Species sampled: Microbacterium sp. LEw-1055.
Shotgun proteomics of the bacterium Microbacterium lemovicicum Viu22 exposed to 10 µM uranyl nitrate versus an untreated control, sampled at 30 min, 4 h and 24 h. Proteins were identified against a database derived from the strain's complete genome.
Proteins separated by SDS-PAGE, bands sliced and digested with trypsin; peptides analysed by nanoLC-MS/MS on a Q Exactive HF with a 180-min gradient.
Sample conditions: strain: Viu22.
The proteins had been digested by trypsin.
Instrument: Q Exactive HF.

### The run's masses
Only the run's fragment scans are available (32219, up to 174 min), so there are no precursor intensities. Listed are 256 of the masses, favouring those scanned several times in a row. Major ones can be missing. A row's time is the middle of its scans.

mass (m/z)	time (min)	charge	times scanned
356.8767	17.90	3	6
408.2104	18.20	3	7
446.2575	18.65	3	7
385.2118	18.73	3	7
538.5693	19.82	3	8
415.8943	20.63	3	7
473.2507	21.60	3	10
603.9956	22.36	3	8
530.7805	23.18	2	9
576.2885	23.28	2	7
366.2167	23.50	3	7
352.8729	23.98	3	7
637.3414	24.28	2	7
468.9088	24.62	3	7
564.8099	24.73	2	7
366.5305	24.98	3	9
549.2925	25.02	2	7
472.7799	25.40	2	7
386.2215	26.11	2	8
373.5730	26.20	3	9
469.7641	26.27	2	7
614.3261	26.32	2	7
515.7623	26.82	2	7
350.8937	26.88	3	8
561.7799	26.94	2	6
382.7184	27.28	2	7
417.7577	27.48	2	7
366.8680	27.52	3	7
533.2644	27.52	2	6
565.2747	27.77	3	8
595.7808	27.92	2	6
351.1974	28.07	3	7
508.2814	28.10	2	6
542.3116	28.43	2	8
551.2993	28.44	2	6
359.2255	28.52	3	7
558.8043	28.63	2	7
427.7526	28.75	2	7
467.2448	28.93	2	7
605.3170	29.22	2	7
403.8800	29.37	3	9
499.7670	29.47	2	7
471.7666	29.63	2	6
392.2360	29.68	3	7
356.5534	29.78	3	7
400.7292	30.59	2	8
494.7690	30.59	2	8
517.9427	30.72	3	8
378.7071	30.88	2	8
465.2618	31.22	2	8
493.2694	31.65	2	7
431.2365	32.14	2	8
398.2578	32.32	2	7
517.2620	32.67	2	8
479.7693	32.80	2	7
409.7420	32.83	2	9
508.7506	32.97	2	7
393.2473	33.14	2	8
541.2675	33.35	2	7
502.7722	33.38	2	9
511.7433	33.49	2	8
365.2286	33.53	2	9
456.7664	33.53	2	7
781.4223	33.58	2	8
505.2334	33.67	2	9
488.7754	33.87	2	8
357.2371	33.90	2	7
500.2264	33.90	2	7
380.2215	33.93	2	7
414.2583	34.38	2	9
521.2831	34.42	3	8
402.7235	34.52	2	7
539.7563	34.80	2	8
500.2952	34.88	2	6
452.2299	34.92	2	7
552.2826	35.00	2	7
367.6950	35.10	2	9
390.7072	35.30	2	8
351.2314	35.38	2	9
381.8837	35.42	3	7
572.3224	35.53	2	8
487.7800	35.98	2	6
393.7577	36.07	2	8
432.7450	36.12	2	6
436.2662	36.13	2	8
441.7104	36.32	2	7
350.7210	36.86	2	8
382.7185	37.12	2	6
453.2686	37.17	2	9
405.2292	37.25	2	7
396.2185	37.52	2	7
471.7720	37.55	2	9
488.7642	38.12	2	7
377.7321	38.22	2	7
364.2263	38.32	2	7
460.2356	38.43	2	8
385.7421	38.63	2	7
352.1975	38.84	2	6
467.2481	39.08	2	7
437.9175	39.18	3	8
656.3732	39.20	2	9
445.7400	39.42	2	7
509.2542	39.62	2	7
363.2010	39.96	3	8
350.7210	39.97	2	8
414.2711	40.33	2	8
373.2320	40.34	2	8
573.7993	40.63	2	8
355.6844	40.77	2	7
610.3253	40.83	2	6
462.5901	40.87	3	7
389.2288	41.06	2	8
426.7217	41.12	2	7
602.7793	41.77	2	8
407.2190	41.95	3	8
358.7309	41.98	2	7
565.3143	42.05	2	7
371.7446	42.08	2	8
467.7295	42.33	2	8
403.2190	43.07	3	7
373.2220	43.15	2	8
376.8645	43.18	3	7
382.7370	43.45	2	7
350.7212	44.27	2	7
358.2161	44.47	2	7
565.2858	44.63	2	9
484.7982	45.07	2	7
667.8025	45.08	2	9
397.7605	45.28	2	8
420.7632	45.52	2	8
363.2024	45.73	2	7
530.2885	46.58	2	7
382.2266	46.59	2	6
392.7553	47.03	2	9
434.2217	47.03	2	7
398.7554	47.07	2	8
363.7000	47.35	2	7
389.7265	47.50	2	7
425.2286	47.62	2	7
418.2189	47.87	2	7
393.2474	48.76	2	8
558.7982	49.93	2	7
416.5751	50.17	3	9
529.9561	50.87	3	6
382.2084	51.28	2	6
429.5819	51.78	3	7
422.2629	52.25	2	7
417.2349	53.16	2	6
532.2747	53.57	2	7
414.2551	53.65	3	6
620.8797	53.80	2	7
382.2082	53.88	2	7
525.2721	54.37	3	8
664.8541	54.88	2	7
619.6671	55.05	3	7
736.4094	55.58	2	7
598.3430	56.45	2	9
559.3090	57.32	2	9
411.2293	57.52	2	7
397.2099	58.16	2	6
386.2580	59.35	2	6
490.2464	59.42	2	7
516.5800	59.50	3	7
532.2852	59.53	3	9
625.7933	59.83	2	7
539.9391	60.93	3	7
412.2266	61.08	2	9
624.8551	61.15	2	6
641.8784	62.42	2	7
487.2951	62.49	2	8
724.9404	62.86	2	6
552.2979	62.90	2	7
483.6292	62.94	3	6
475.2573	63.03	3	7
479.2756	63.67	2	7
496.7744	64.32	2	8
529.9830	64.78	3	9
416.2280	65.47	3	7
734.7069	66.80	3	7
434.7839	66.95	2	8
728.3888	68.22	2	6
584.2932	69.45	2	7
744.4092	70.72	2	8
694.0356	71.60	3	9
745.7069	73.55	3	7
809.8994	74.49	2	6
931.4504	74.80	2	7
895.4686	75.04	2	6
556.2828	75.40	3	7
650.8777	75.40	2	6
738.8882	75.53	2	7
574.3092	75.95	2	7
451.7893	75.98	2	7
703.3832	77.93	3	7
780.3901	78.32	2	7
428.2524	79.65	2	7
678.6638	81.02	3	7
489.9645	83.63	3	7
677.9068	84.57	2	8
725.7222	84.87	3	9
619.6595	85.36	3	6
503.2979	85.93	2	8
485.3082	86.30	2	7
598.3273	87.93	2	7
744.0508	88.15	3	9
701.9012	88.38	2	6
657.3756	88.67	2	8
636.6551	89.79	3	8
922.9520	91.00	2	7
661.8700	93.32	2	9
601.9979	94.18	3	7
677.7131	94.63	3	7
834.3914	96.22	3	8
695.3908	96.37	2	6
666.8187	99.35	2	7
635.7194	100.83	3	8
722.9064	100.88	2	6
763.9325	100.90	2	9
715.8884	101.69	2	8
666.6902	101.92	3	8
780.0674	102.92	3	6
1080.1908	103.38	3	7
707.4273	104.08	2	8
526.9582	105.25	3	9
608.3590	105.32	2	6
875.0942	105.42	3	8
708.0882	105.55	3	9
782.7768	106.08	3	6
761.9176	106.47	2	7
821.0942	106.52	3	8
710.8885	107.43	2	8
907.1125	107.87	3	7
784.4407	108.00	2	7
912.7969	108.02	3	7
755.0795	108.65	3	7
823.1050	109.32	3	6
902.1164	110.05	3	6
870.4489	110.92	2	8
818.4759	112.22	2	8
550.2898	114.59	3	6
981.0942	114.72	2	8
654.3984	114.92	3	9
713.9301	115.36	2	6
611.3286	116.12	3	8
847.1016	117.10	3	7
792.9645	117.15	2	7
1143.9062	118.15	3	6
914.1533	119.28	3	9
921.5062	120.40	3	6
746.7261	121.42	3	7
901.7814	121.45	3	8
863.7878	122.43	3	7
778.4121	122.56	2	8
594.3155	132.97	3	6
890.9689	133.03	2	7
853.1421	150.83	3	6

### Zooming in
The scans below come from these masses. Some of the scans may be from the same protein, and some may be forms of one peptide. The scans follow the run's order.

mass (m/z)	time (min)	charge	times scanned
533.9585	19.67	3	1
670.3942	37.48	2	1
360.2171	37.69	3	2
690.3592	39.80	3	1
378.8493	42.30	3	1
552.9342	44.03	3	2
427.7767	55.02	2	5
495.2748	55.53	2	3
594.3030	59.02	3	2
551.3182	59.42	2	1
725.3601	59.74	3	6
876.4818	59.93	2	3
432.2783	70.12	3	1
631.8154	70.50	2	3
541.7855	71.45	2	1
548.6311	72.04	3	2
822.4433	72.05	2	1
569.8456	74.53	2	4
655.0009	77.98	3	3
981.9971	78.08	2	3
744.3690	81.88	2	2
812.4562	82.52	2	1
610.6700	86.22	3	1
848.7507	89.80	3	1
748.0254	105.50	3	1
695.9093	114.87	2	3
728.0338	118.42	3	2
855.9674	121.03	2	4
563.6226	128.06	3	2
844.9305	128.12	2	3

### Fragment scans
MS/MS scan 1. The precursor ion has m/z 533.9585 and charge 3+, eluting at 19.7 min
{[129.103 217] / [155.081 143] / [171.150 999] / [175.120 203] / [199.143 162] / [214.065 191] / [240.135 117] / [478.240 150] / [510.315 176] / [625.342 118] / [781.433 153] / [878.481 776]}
Peak identities: 175.120: y1 +R; 510.315: y4 +VHV; 625.342: y5 +D; 781.433: y7 +GV; 878.481: y8 +P; 199.143: b2 +VV; 171.150: a2; 155.081: PG internal
Leading candidate: VVEKEHPGVDVHVR [90%]
Protein: a variant or close relative of PhoH-like protein (NS220_01030, A0A147F1I7, Microbacterium testaceum)

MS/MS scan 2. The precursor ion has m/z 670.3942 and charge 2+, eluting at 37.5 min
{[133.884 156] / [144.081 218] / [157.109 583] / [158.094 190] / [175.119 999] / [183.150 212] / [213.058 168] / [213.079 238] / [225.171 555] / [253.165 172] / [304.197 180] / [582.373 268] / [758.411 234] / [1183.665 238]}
Peak identities: 175.119: y1 +R; 758.411: y7; 1183.665: y12; 582.373: b6; 157.109: y1-H2O; 158.094: y1-NH3; 253.165: b2-NH3
Leading candidate: RLVAAAPSLASQR [70%] or RLVAAAPSIASQR [20%]
The sequence fits with Ile and with Leu.
Protein: ABC transporter ATP-binding protein (MTE01_21040, A0A4Y3QMI3, Microbacterium testaceum)

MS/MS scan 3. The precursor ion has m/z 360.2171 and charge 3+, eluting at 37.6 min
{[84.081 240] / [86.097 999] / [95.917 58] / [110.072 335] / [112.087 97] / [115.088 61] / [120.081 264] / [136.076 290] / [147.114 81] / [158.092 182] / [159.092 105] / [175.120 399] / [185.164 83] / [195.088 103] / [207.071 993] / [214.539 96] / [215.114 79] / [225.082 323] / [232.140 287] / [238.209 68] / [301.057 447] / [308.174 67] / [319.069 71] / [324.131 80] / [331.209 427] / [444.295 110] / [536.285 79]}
Peak identities: 175.120: y1 +R; 232.140: y2 +G; 331.209: y3 +V; 444.295: y4 +L; 308.174: b3 +LGH; 536.285: b5 +EV; 158.092: y1-NH3; 215.114: y2-NH3; 195.088: GH internal; 324.131: GHE internal; 86.097: L/I immonium; 110.072: H immonium; 112.087: R-NH3 immonium
Leading candidate: LGHEVVLVGR [99%]

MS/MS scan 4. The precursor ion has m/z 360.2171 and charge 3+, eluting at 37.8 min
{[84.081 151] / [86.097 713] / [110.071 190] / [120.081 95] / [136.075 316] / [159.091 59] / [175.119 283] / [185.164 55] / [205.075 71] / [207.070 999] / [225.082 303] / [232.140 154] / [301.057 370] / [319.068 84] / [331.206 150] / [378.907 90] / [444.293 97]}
Same precursor as scan 3 and at about the same time. The peaks in common include scan 3's y1, y2, y3 and y4.
Peak identities: 175.119: y1 +R; 232.140: y2 +G; 331.206: y3 +V; 444.293: y4 +L; 86.097: L/I immonium; 110.071: H immonium
Leading candidate: LGHEVVLVGR [90%]

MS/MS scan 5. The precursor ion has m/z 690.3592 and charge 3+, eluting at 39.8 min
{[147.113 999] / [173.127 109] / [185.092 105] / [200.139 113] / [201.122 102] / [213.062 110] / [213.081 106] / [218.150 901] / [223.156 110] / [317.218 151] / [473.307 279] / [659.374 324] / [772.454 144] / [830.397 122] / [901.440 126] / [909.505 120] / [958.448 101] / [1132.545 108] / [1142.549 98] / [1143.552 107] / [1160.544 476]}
Peak identities: 147.113: y1 +K; 218.150: y2 +A; 317.218: y3 +V; 473.307: y5 +GV; 659.374: y7 +AD; 772.454: y8 +I; 909.505: y9 +H; 201.122: b2 +SL; 830.397: b8; 901.440: b9 +A; 958.448: b10 +G; 1160.544: b12 +TT; 200.139: y2-H2O; 1142.549: b12-H2O; 173.127: a2; 1143.552: b12-H2O isotope
Leading candidate: SLRGEESAAGTTHIADGVVAK [99%]

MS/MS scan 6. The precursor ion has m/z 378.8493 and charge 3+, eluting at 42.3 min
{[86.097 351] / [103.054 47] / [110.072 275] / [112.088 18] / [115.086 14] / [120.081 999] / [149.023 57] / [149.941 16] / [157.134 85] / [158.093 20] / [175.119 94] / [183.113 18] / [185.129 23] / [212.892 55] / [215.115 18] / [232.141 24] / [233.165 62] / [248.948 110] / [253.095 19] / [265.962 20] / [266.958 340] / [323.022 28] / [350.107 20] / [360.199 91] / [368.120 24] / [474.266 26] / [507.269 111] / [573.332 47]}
Peak identities: 175.119: y1 +R; 232.141: y2 +G; 360.199: y3 +Q; 507.269: y4 +F; 158.093: y1-NH3; 215.115: y2-NH3; 233.165: a2; 253.095: DH internal; 368.120: DDH internal; 86.097: L/I immonium; 110.072: H immonium; 112.088: R-NH3 immonium; 120.081: F immonium
Leading candidate: FLDDHFQGR [99%]

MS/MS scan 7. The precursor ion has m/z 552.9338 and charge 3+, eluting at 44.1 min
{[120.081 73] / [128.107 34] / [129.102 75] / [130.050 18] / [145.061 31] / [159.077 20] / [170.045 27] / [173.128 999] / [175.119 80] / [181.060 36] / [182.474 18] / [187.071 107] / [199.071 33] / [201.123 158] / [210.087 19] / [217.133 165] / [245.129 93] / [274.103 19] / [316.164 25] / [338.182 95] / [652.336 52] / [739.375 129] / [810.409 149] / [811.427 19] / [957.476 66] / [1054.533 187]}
Peak identities: 175.119: y1 +R; 338.182: y2 +Y; 652.336: y5 +GKE; 739.375: y6 +S; 810.409: y7 +A; 957.476: y8 +F; 1054.533: y9 +P; 201.123: b2 +SL; 173.128: a2; 145.061: SG internal; 159.077: AS internal; 187.071: GE internal; 217.133: PF-CO internal; 245.129: PF internal; 274.103: ESG internal; 316.164: PFA internal; 120.081: F immonium
Leading candidate: SLESGEPFASGKEYR [99%]

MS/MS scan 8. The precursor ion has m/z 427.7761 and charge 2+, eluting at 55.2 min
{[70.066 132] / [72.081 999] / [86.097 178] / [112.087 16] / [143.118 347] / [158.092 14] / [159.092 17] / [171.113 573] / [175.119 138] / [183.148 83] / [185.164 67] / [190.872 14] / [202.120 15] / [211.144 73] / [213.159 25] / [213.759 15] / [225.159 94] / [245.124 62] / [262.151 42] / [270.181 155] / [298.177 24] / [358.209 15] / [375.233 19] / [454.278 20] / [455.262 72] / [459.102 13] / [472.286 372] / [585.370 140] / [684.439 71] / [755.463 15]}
Peak identities: 175.119: y1 +R; 262.151: y2 +S; 375.233: y3 +L; 472.286: y4 +P; 585.370: y5 +L; 684.439: y6 +V; 171.113: b2 +VA; 270.181: b3 +V; 158.092: y1-NH3; 245.124: y2-NH3; 358.209: y3-NH3; 454.278: y4-H2O; 455.262: y4-NH3; 143.118: a2; 183.148: LP-CO internal; 185.164: VL-CO internal; 211.144: LP internal; 213.159: VL internal; 298.177: PLS internal; 70.066: P immonium; 72.081: V immonium; 86.097: L/I immonium; 112.087: R-NH3 immonium
Leading candidate: VAVLPLSR [99%]
Protein: a variant or close relative of Glycine--tRNA ligase (glyQS, A0A2T7WX27, Microbacterium testaceum)

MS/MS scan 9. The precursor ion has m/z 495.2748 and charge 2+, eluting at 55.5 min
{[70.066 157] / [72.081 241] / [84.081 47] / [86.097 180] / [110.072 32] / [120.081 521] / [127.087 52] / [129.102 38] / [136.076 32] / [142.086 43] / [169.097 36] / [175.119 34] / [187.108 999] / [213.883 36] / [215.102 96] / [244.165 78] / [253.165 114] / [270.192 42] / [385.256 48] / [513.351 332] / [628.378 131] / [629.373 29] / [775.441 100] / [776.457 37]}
Peak identities: 244.165: y2 +PK; 513.351: y4 +LR; 628.378: y5 +D; 775.441: y6 +F; 215.102: b2 +DV; 129.102: y1-H2O; 187.108: a2; 270.192: LR internal; 70.066: P immonium; 72.081: V immonium; 84.081: K-NH3 immonium; 86.097: L/I immonium; 120.081: F immonium
Leading candidate: DVFDLRPK [99%]
Protein: S-adenosylmethionine synthase (metK, A0A147F1W6, Microbacterium testaceum)

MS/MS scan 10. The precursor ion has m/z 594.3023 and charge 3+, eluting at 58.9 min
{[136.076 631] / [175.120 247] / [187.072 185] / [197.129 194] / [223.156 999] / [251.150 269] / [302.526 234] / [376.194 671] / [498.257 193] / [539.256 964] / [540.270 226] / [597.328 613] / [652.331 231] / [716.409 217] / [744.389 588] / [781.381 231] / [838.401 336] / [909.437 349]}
Peak identities: 175.120: y1 +R; 376.194: y4 +GGS; 539.256: y5 +Y; 652.331: y6 +I; 781.381: y7 +E; 838.401: y8 +G; 909.437: y9 +A; 498.257: b4; 597.328: b5 +V; 744.389: b6 +F; 187.072: GE internal; 136.076: Y immonium
Leading candidate: HRGFVFQAGEIYGGSR [99%]
Protein: Glycine--tRNA ligase (glyQS, A0A2T7WX27, Microbacterium testaceum)

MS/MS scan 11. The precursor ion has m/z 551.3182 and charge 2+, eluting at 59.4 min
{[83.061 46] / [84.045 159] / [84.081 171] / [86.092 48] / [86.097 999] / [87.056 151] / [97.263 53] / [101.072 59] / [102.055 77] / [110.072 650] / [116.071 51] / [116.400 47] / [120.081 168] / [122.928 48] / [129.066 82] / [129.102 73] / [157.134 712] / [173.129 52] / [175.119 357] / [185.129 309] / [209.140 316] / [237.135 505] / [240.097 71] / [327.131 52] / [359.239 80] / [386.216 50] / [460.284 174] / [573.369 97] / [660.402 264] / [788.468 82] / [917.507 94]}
Peak identities: 175.119: y1 +R; 359.239: y3 +AL; 460.284: y4 +T; 573.369: y5 +L; 660.402: y6 +S; 788.468: y7 +Q; 917.507: y8 +E; 185.129: b2 +AL; 386.216: y7-NH3^2+; 157.134: a2; 84.045: E-H2O immonium; 86.097: L/I immonium; 101.072: Q immonium; 102.055: E immonium
Leading candidate: ALEQSLTALR [99%]

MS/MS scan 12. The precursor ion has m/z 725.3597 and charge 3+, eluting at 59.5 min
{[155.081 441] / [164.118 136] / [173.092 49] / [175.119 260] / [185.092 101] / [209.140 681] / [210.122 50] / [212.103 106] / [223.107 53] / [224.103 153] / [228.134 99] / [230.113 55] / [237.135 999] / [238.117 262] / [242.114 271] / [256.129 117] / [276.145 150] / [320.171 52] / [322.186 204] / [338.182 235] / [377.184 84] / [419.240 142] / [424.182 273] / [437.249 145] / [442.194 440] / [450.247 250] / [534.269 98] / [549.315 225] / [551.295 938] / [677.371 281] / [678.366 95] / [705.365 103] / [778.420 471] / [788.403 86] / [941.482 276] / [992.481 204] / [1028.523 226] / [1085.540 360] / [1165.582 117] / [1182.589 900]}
Peak identities: -
Leading candidate: unidentified

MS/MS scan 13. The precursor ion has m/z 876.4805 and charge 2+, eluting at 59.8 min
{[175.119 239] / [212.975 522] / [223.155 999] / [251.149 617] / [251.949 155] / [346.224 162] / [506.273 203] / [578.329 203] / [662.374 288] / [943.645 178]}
Peak identities: 175.119: y1 +R; 506.273: y4 +PSF; 662.374: y5 +R; 251.149: b2 +HI; 578.329: b5 +LVD; 346.224: b3-H2O; 223.155: a2
Leading candidate: HILVDGQLVDRPSFR [90%]
Protein: Small ribosomal subunit protein uS4 (rpsD, A0A147ESQ4, Microbacterium testaceum)

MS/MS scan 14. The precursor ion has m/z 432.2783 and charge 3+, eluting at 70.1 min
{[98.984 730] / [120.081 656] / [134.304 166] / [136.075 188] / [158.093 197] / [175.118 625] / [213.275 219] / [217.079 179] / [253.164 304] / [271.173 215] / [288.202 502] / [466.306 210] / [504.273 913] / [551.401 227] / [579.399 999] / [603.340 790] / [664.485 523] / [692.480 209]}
Peak identities: 175.118: y1 +R; 288.202: y2 +L; 504.273: y4 +SE; 603.340: y5 +V; 466.306: b4; 579.399: b5 +L; 692.480: b6 +I; 158.093: y1-NH3; 271.173: y2-NH3; 253.164: b2-NH3; 551.401: a5; 664.485: a6; 217.079: SE internal
Leading candidate: IRPVLIVSELR [99%]

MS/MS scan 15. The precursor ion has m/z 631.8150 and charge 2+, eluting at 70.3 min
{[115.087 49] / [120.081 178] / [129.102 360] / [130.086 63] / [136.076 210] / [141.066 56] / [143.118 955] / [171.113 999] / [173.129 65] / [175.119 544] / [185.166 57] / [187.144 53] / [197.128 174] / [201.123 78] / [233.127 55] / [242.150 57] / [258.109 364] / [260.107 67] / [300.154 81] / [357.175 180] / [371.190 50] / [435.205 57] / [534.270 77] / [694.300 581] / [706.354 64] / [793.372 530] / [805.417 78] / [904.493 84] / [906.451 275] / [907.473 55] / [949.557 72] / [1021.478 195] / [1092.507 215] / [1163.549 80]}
Peak identities: 175.119: y1 +R; 435.205: y3 +ME; 534.270: y4 +V; 694.300: y5 +C[Carbamidomethyl]; 793.372: y6 +V; 906.451: y7 +L; 1021.478: y8 +D; 1092.507: y9 +A; 1163.549: y10 +A; 171.113: b2 +VA; 242.150: b3 +A; 357.175: b4 +D; 143.118: a2; 258.109: AAD internal; 260.107: VC[Carbamidomethyl] internal; 300.154: ADL internal; 371.190: AADL internal
Leading candidate: VAADLVC[Carbamidomethyl]VMER [99%]
Protein: ABC transporter ATP-binding protein (MTE01_21040, A0A4Y3QMI3, Microbacterium testaceum)

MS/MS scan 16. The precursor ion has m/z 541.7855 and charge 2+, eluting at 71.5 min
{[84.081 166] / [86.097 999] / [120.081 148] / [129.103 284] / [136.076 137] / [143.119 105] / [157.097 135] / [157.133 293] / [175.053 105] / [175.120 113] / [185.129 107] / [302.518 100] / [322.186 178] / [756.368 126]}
Peak identities: 175.120: y1 +R; 322.186: y2 +F; 756.368: y6; 157.097: b2 +VG; 129.103: a2; 120.081: F immonium
Leading candidate: VGVAAFSEFR [90%]

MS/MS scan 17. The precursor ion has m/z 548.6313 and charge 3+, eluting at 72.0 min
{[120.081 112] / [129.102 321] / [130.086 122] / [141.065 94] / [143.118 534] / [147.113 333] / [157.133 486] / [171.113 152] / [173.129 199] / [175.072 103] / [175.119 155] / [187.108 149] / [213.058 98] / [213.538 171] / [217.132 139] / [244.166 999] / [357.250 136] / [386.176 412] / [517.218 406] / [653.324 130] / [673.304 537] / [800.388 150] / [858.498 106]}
Peak identities: 147.113: y1 +K; 244.166: y2 +P; 357.250: y3 +L; 858.498: y8; 386.176: b4; 517.218: b5 +M; 673.304: b7 +VG; 129.102: y1-H2O; 130.086: y1-NH3; 143.118: GL-CO internal; 171.113: GL internal; 175.072: SS internal; 187.108: SV internal
Leading candidate: GRGDMVGLDSSVILPK [90%]
Protein: Glycine--tRNA ligase (glyQS, A0A2T7WX27, Microbacterium testaceum)

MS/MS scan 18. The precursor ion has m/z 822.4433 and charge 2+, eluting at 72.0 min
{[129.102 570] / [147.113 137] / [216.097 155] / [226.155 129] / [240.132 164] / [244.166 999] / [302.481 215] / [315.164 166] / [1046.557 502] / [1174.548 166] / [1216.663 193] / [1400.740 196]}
Peak identities: 147.113: y1 +K; 244.166: y2 +P; 1174.548: b12; 1400.740: b14 +IL; 129.102: y1-H2O; 226.155: y2-H2O
Leading candidate: GRGDMVGLDSSVILPK [60%]
Protein: Glycine--tRNA ligase (glyQS, A0A2T7WX27, Microbacterium testaceum), if the peptide is right

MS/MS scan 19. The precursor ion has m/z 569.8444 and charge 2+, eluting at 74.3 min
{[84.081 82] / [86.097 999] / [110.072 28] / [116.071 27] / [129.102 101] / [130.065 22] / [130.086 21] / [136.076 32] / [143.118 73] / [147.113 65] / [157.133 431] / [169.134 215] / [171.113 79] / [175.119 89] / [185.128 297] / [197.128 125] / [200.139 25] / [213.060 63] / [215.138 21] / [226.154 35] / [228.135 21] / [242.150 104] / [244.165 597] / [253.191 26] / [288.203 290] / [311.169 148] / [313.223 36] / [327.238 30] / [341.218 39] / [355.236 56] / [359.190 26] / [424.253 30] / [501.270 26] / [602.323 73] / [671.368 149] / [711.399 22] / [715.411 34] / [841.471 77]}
Peak identities: 147.113: y1 +K; 244.165: y2 +P; 359.190: y3 +D; 501.270: y5 +AA; 671.368: y7 +GL; 841.471: y9 +GI; 185.128: b2 +AL; 355.236: b4 +IG; 129.102: y1-H2O; 130.086: y1-NH3; 226.154: y2-H2O; 157.133: a2; 327.238: a4; 143.118: IG-CO internal; 171.113: IG internal; 228.135: GIG internal; 242.150: GLA internal; 341.218: IGIG internal; 84.081: K-NH3 immonium; 86.097: L/I immonium
Leading candidate: ALIGIGLAADPK [99%]
Protein: ABC transporter ATP-binding protein (MTE01_21040, A0A4Y3QMI3, Microbacterium testaceum)
Another precursor seems to contribute: PVNLLGAADIR [z=2] - 175.119: y1; 197.128: b2; 288.203: y2; 311.169: b3; 424.253: b4; 602.323: y6; 715.411: y7

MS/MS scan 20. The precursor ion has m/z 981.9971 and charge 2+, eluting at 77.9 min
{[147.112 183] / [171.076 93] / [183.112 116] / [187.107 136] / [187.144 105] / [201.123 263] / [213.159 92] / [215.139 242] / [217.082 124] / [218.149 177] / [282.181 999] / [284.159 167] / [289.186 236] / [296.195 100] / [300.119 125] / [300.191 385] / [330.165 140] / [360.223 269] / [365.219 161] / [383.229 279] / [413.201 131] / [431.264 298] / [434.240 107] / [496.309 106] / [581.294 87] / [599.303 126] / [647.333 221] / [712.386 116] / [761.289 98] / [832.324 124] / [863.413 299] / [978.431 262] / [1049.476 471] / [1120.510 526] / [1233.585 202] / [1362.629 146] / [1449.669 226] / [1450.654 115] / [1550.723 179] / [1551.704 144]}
Peak identities: 147.112: y1 +K; 218.149: y2 +A; 289.186: y3 +A; 360.223: y4 +A; 431.264: y5 +A; 647.333: y7 +SE; 863.413: y9 +SE; 978.431: y10 +D; 1049.476: y11 +A; 1120.510: y12 +A; 1233.585: y13 +L; 1362.629: y14 +E; 1449.669: y15 +S; 1550.723: y16 +T; 201.123: b2 +LS; 300.191: b3 +V; 183.112: b2-H2O; 282.181: b3-H2O; 496.309: b5-H2O; 712.386: b7-H2O; 187.107: SV internal; 187.144: LT-CO internal; 213.159: VL internal; 215.139: LT internal; 217.082: SE internal; 330.165: SEL internal
Leading candidate: LSVLTSELAADSESEAAAAK [99%]

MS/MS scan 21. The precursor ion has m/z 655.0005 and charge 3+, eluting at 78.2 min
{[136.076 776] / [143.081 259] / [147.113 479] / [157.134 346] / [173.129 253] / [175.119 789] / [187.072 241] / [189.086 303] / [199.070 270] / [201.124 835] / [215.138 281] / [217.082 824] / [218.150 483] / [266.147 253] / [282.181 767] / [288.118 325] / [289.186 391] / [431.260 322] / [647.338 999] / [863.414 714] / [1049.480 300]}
The same neutral mass as scan 20, at another charge and at about the same time. Shared peaks include scan 20's b2, y1, y2, y3, y5, y7, y9 and y11.
Peak identities: 147.113: y1 +K; 218.150: y2 +A; 289.186: y3 +A; 431.260: y5 +AA; 647.338: y7 +SE; 863.414: y9 +SE; 1049.480: y11 +AD; 201.124: b2 +LS; 282.181: b3-H2O; 173.129: a2; 143.081: AA internal; 187.072: AD internal; 189.086: TS internal; 199.070: SE-H2O internal; 215.138: LT internal; 217.082: SE internal; 288.118: SEA internal
Leading candidate: LSVLTSELAADSESEAAAAK [90%]

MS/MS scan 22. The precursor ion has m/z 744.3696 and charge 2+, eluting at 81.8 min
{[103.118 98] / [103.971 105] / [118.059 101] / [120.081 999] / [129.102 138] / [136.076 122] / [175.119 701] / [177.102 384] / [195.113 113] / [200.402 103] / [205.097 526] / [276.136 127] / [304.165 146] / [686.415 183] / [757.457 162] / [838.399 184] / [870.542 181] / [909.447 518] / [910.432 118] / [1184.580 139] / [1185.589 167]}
Against scan 10, this peptide measures about 293.16 Da lighter. The peaks in common include scan 10's y1, y8 and y9. Shifted by that mass: scan 10's b4 to 205.097 (b2 here), b5 to 304.165 (b3 here).
Peak identities: 175.119: y1 +R; 838.399: y8; 909.447: y9 +A; 1184.580: y11 +FQ; 205.097: b2 +GF; 304.165: b3 +V; 177.102: a2; 276.136: FQ internal; 120.081: F immonium; 136.076: Y immonium; 1185.589: y11 isotope
Leading candidate: GFVFQAGEIYGGSR [90%]
Protein: Glycine--tRNA ligase (glyQS, A0A2T7WX27, Microbacterium testaceum)

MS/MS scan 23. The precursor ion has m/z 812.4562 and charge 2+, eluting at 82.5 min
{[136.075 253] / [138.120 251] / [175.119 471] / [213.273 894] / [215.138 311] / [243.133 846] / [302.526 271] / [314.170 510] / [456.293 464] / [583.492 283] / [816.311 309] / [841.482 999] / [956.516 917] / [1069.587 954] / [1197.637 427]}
Peak identities: 175.119: y1 +R; 456.293: y4 +PIA; 841.482: y8; 956.516: y9 +D; 1069.587: y10 +I; 1197.637: y11 +Q; 243.133: b2 +EL; 314.170: b3 +A; 215.138: a2
Leading candidate: ELALQIDGTVQPIAR [99%]

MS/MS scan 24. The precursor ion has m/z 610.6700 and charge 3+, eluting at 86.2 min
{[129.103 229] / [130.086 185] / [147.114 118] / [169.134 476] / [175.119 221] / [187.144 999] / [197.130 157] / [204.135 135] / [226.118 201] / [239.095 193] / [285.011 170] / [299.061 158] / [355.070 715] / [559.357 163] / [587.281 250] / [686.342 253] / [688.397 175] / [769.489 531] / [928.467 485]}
Peak identities: 147.114: y1 +K; 204.135: y2 +G; 688.397: y8; 587.281: b5; 686.342: b6 +V; 928.467: b8 +IE; 129.103: y1-H2O; 130.086: y1-NH3
Leading candidate: SRVDEVIELTGIGSVAGK [90%]

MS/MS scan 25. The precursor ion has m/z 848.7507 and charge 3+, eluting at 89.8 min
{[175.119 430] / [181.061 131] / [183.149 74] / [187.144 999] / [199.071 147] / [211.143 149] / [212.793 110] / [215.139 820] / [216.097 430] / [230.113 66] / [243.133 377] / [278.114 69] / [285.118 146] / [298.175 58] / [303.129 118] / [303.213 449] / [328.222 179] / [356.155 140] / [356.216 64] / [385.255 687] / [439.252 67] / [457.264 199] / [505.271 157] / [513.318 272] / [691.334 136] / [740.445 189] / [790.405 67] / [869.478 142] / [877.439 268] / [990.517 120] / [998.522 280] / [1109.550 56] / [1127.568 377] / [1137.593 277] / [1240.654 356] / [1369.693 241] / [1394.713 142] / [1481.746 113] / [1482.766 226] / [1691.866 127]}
Peak identities: 175.119: y1 +R; 303.213: y2 +K; 505.271: y4 +SD; 691.334: y6 +AD; 790.405: y7 +V; 877.439: y8 +S; 990.517: y9 +I; 1137.593: y10 +F; 1394.713: y13 +GTV; 1481.746: y14 +S; 216.097: b2 +SQ; 303.129: b3 +S; 199.071: b2-NH3; 285.118: b3-H2O; 356.155: b4-H2O; 230.113: SAA internal; 278.114: YGG internal; 298.175: PLS internal
Leading candidate: SQSAAYGGMPLSGTVFISVADSDKR [99%]
Another precursor seems to contribute: TILELEEENIQPLR [z=2] - 215.139: b2; 328.222: b3; 385.255: y3; 457.264: b4; 740.445: y6; 869.478: y7; 998.522: y8; 1127.568: y9; 1240.654: y10; 1369.693: y11

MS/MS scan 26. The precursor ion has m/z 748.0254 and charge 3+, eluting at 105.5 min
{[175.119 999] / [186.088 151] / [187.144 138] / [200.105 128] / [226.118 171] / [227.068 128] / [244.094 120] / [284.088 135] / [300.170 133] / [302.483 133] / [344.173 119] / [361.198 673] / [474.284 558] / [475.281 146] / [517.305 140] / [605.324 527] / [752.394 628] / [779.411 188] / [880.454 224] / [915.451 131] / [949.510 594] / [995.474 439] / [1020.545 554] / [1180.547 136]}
Peak identities: 175.119: y1 +R; 361.198: y2 +W; 474.284: y3 +L; 605.324: y4 +M; 752.394: y5 +F; 880.454: y6 +Q; 995.474: y7 +D; 1180.547: y9 +GQ; 915.451: b8; 344.173: y2-NH3; 226.118: b2-H2O; 186.088: GQ internal; 200.105: AQ internal; 244.094: QD internal; 300.170: LW internal
Leading candidate: DKAQTLEEFGQDQFMLWR [98%]

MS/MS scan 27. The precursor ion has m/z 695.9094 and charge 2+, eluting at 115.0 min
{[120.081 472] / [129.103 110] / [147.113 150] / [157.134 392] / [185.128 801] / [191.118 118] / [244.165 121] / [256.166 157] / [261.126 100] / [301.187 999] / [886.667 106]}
Peak identities: 147.113: y1 +K; 301.187: y3 +PG; 185.128: b2 +IA; 256.166: b3 +A; 129.103: y1-H2O; 157.134: a2; 120.081: F immonium
Leading candidate: IAAFGAFVSLLPGK [90%]

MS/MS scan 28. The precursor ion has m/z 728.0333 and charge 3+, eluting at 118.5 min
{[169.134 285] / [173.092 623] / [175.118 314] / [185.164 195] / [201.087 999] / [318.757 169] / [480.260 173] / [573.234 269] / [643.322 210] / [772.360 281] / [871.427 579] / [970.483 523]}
Peak identities: 175.118: y1 +R; 480.260: y4 +YAA; 643.322: y5 +Y; 772.360: y6 +E; 871.427: y7 +V; 970.483: y8 +V; 201.087: b2 +AE; 173.092: a2; 573.234: PVTC[Carbamidomethyl]D internal
Leading candidate: AEVPVTC[Carbamidomethyl]DVQLVVEYYAAR [90%]
Protein: Small ribosomal subunit protein uS4 (rpsD, A0A147ESQ4, Microbacterium testaceum)

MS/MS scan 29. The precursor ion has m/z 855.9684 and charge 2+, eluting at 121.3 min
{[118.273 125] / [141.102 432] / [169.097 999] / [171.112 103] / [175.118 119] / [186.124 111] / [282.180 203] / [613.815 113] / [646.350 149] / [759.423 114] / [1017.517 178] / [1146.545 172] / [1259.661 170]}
Peak identities: 175.118: y1 +R; 646.350: y6; 759.423: y7 +L; 1017.517: y9 +EE; 1146.545: y10 +E; 1259.661: y11 +L; 171.112: b2 +LG; 282.180: IPA internal
Leading candidate: LGIPALEEELSAAIER [90%]

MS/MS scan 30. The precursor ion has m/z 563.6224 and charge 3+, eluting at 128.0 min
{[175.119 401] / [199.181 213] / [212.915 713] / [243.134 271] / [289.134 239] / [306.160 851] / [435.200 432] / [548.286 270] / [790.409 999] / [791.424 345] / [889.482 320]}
Peak identities: 175.119: y1 +R; 306.160: y2 +M; 435.200: y3 +E; 548.286: y4 +L; 790.409: y6 +EL; 889.482: y7 +V; 289.134: y2-NH3; 243.134: EL internal
Leading candidate: DGLTGENLVELLEMR [90%]
Protein: Small ribosomal subunit protein uS4 (rpsD, A0A147ESQ4, Microbacterium testaceum)

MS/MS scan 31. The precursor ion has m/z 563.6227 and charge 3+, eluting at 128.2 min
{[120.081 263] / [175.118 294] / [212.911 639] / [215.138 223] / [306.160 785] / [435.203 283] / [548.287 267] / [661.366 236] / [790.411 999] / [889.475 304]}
The same precursor as scan 30 and at about the same time. Recurring here: that scan's y1, y2, y3, y4, y6 and y7.
Peak identities: 175.118: y1 +R; 306.160: y2 +M; 435.203: y3 +E; 548.287: y4 +L; 661.366: y5 +L; 790.411: y6 +E; 889.475: y7 +V; 215.138: LT internal
Leading candidate: DGLTGENLVELLEMR [99%]
Protein: Small ribosomal subunit protein uS4 (rpsD, A0A147ESQ4, Microbacterium testaceum)

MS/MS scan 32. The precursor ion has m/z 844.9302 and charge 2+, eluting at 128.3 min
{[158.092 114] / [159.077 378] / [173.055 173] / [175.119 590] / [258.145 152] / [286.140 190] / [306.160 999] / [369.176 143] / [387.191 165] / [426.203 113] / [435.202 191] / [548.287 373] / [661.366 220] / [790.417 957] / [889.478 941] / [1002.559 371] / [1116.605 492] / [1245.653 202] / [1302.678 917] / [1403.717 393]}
Same neutral mass as scan 31, at another charge and at about the same time. Recurring here: scan 31's y1, y2, y3, y4, y5, y6 and y7.
Peak identities: 175.119: y1 +R; 306.160: y2 +M; 435.202: y3 +E; 548.287: y4 +L; 661.366: y5 +L; 790.417: y6 +E; 889.478: y7 +V; 1002.559: y8 +L; 1116.605: y9 +N; 1245.653: y10 +E; 1302.678: y11 +G; 1403.717: y12 +T; 173.055: b2 +DG; 286.140: b3 +L; 387.191: b4 +T; 158.092: y1-NH3; 369.176: b4-H2O; 426.203: b5-H2O; 258.145: a3; 159.077: TG internal
Leading candidate: DGLTGENLVELLEMR [99%]
Protein: Small ribosomal subunit protein uS4 (rpsD, A0A147ESQ4, Microbacterium testaceum)

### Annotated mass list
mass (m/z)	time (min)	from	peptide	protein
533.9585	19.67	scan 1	VVEKEHPGVDVHVR	a variant or close relative of PhoH-like protein (A0A147F1I7)
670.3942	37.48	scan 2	RLVAAAPSLASQR (I or L uncertain)	ABC transporter ATP-binding protein (A0A4Y3QMI3)
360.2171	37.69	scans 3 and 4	LGHEVVLVGR	-
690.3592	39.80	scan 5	SLRGEESAAGTTHIADGVVAK	-
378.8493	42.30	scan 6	FLDDHFQGR	-
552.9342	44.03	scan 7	SLESGEPFASGKEYR	-
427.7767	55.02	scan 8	VAVLPLSR	a variant or close relative of glyQS
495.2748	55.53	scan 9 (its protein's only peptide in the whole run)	DVFDLRPK	metK (rests on one peptide)
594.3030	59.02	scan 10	HRGFVFQAGEIYGGSR	glyQS
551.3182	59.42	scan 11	ALEQSLTALR	-
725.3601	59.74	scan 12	no label	-
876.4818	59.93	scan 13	HILVDGQLVDRPSFR	rpsD
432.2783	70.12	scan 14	IRPVLIVSELR	-
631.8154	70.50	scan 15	VAADLVC[Carbamidomethyl]VMER	ABC transporter ATP-binding protein (A0A4Y3QMI3)
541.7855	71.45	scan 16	VGVAAFSEFR	-
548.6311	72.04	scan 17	GRGDMVGLDSSVILPK	glyQS
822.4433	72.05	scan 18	GRGDMVGLDSSVILPK (uncertain)	glyQS, if the peptide is right
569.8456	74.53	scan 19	ALIGIGLAADPK	ABC transporter ATP-binding protein (A0A4Y3QMI3)
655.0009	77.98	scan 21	LSVLTSELAADSESEAAAAK	-
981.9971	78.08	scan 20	LSVLTSELAADSESEAAAAK	-
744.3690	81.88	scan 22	GFVFQAGEIYGGSR	glyQS
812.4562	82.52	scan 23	ELALQIDGTVQPIAR	-
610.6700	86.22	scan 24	SRVDEVIELTGIGSVAGK	-
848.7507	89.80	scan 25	SQSAAYGGMPLSGTVFISVADSDKR	-
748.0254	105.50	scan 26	DKAQTLEEFGQDQFMLWR	-
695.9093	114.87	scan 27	IAAFGAFVSLLPGK	-
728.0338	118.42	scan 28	AEVPVTC[Carbamidomethyl]DVQLVVEYYAAR	rpsD
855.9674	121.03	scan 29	LGIPALEEELSAAIER	-
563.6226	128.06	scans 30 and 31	DGLTGENLVELLEMR	rpsD
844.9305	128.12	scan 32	DGLTGENLVELLEMR	rpsD

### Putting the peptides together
- Scans 2, 15 and 19: 3 peptides of ABC transporter ATP-binding protein (MTE01_21040, A0A4Y3QMI3, Microbacterium testaceum). These scans cover residues 169-180, 259-271 and 506-516 of its 554 residues.
- Scans 8, 10, 17 and 22: 4 peptides of Glycine--tRNA ligase (glyQS, A0A2T7WX27, Microbacterium testaceum) or of its close relatives. Scan 18 may belong here too.
- Scans 13, 28, 30, 31 and 32: 3 peptides of Small ribosomal subunit protein uS4 (rpsD, A0A147ESQ4, Microbacterium testaceum). These scans cover residues 82-96, 121-135 and 191-209 of its 209 residues.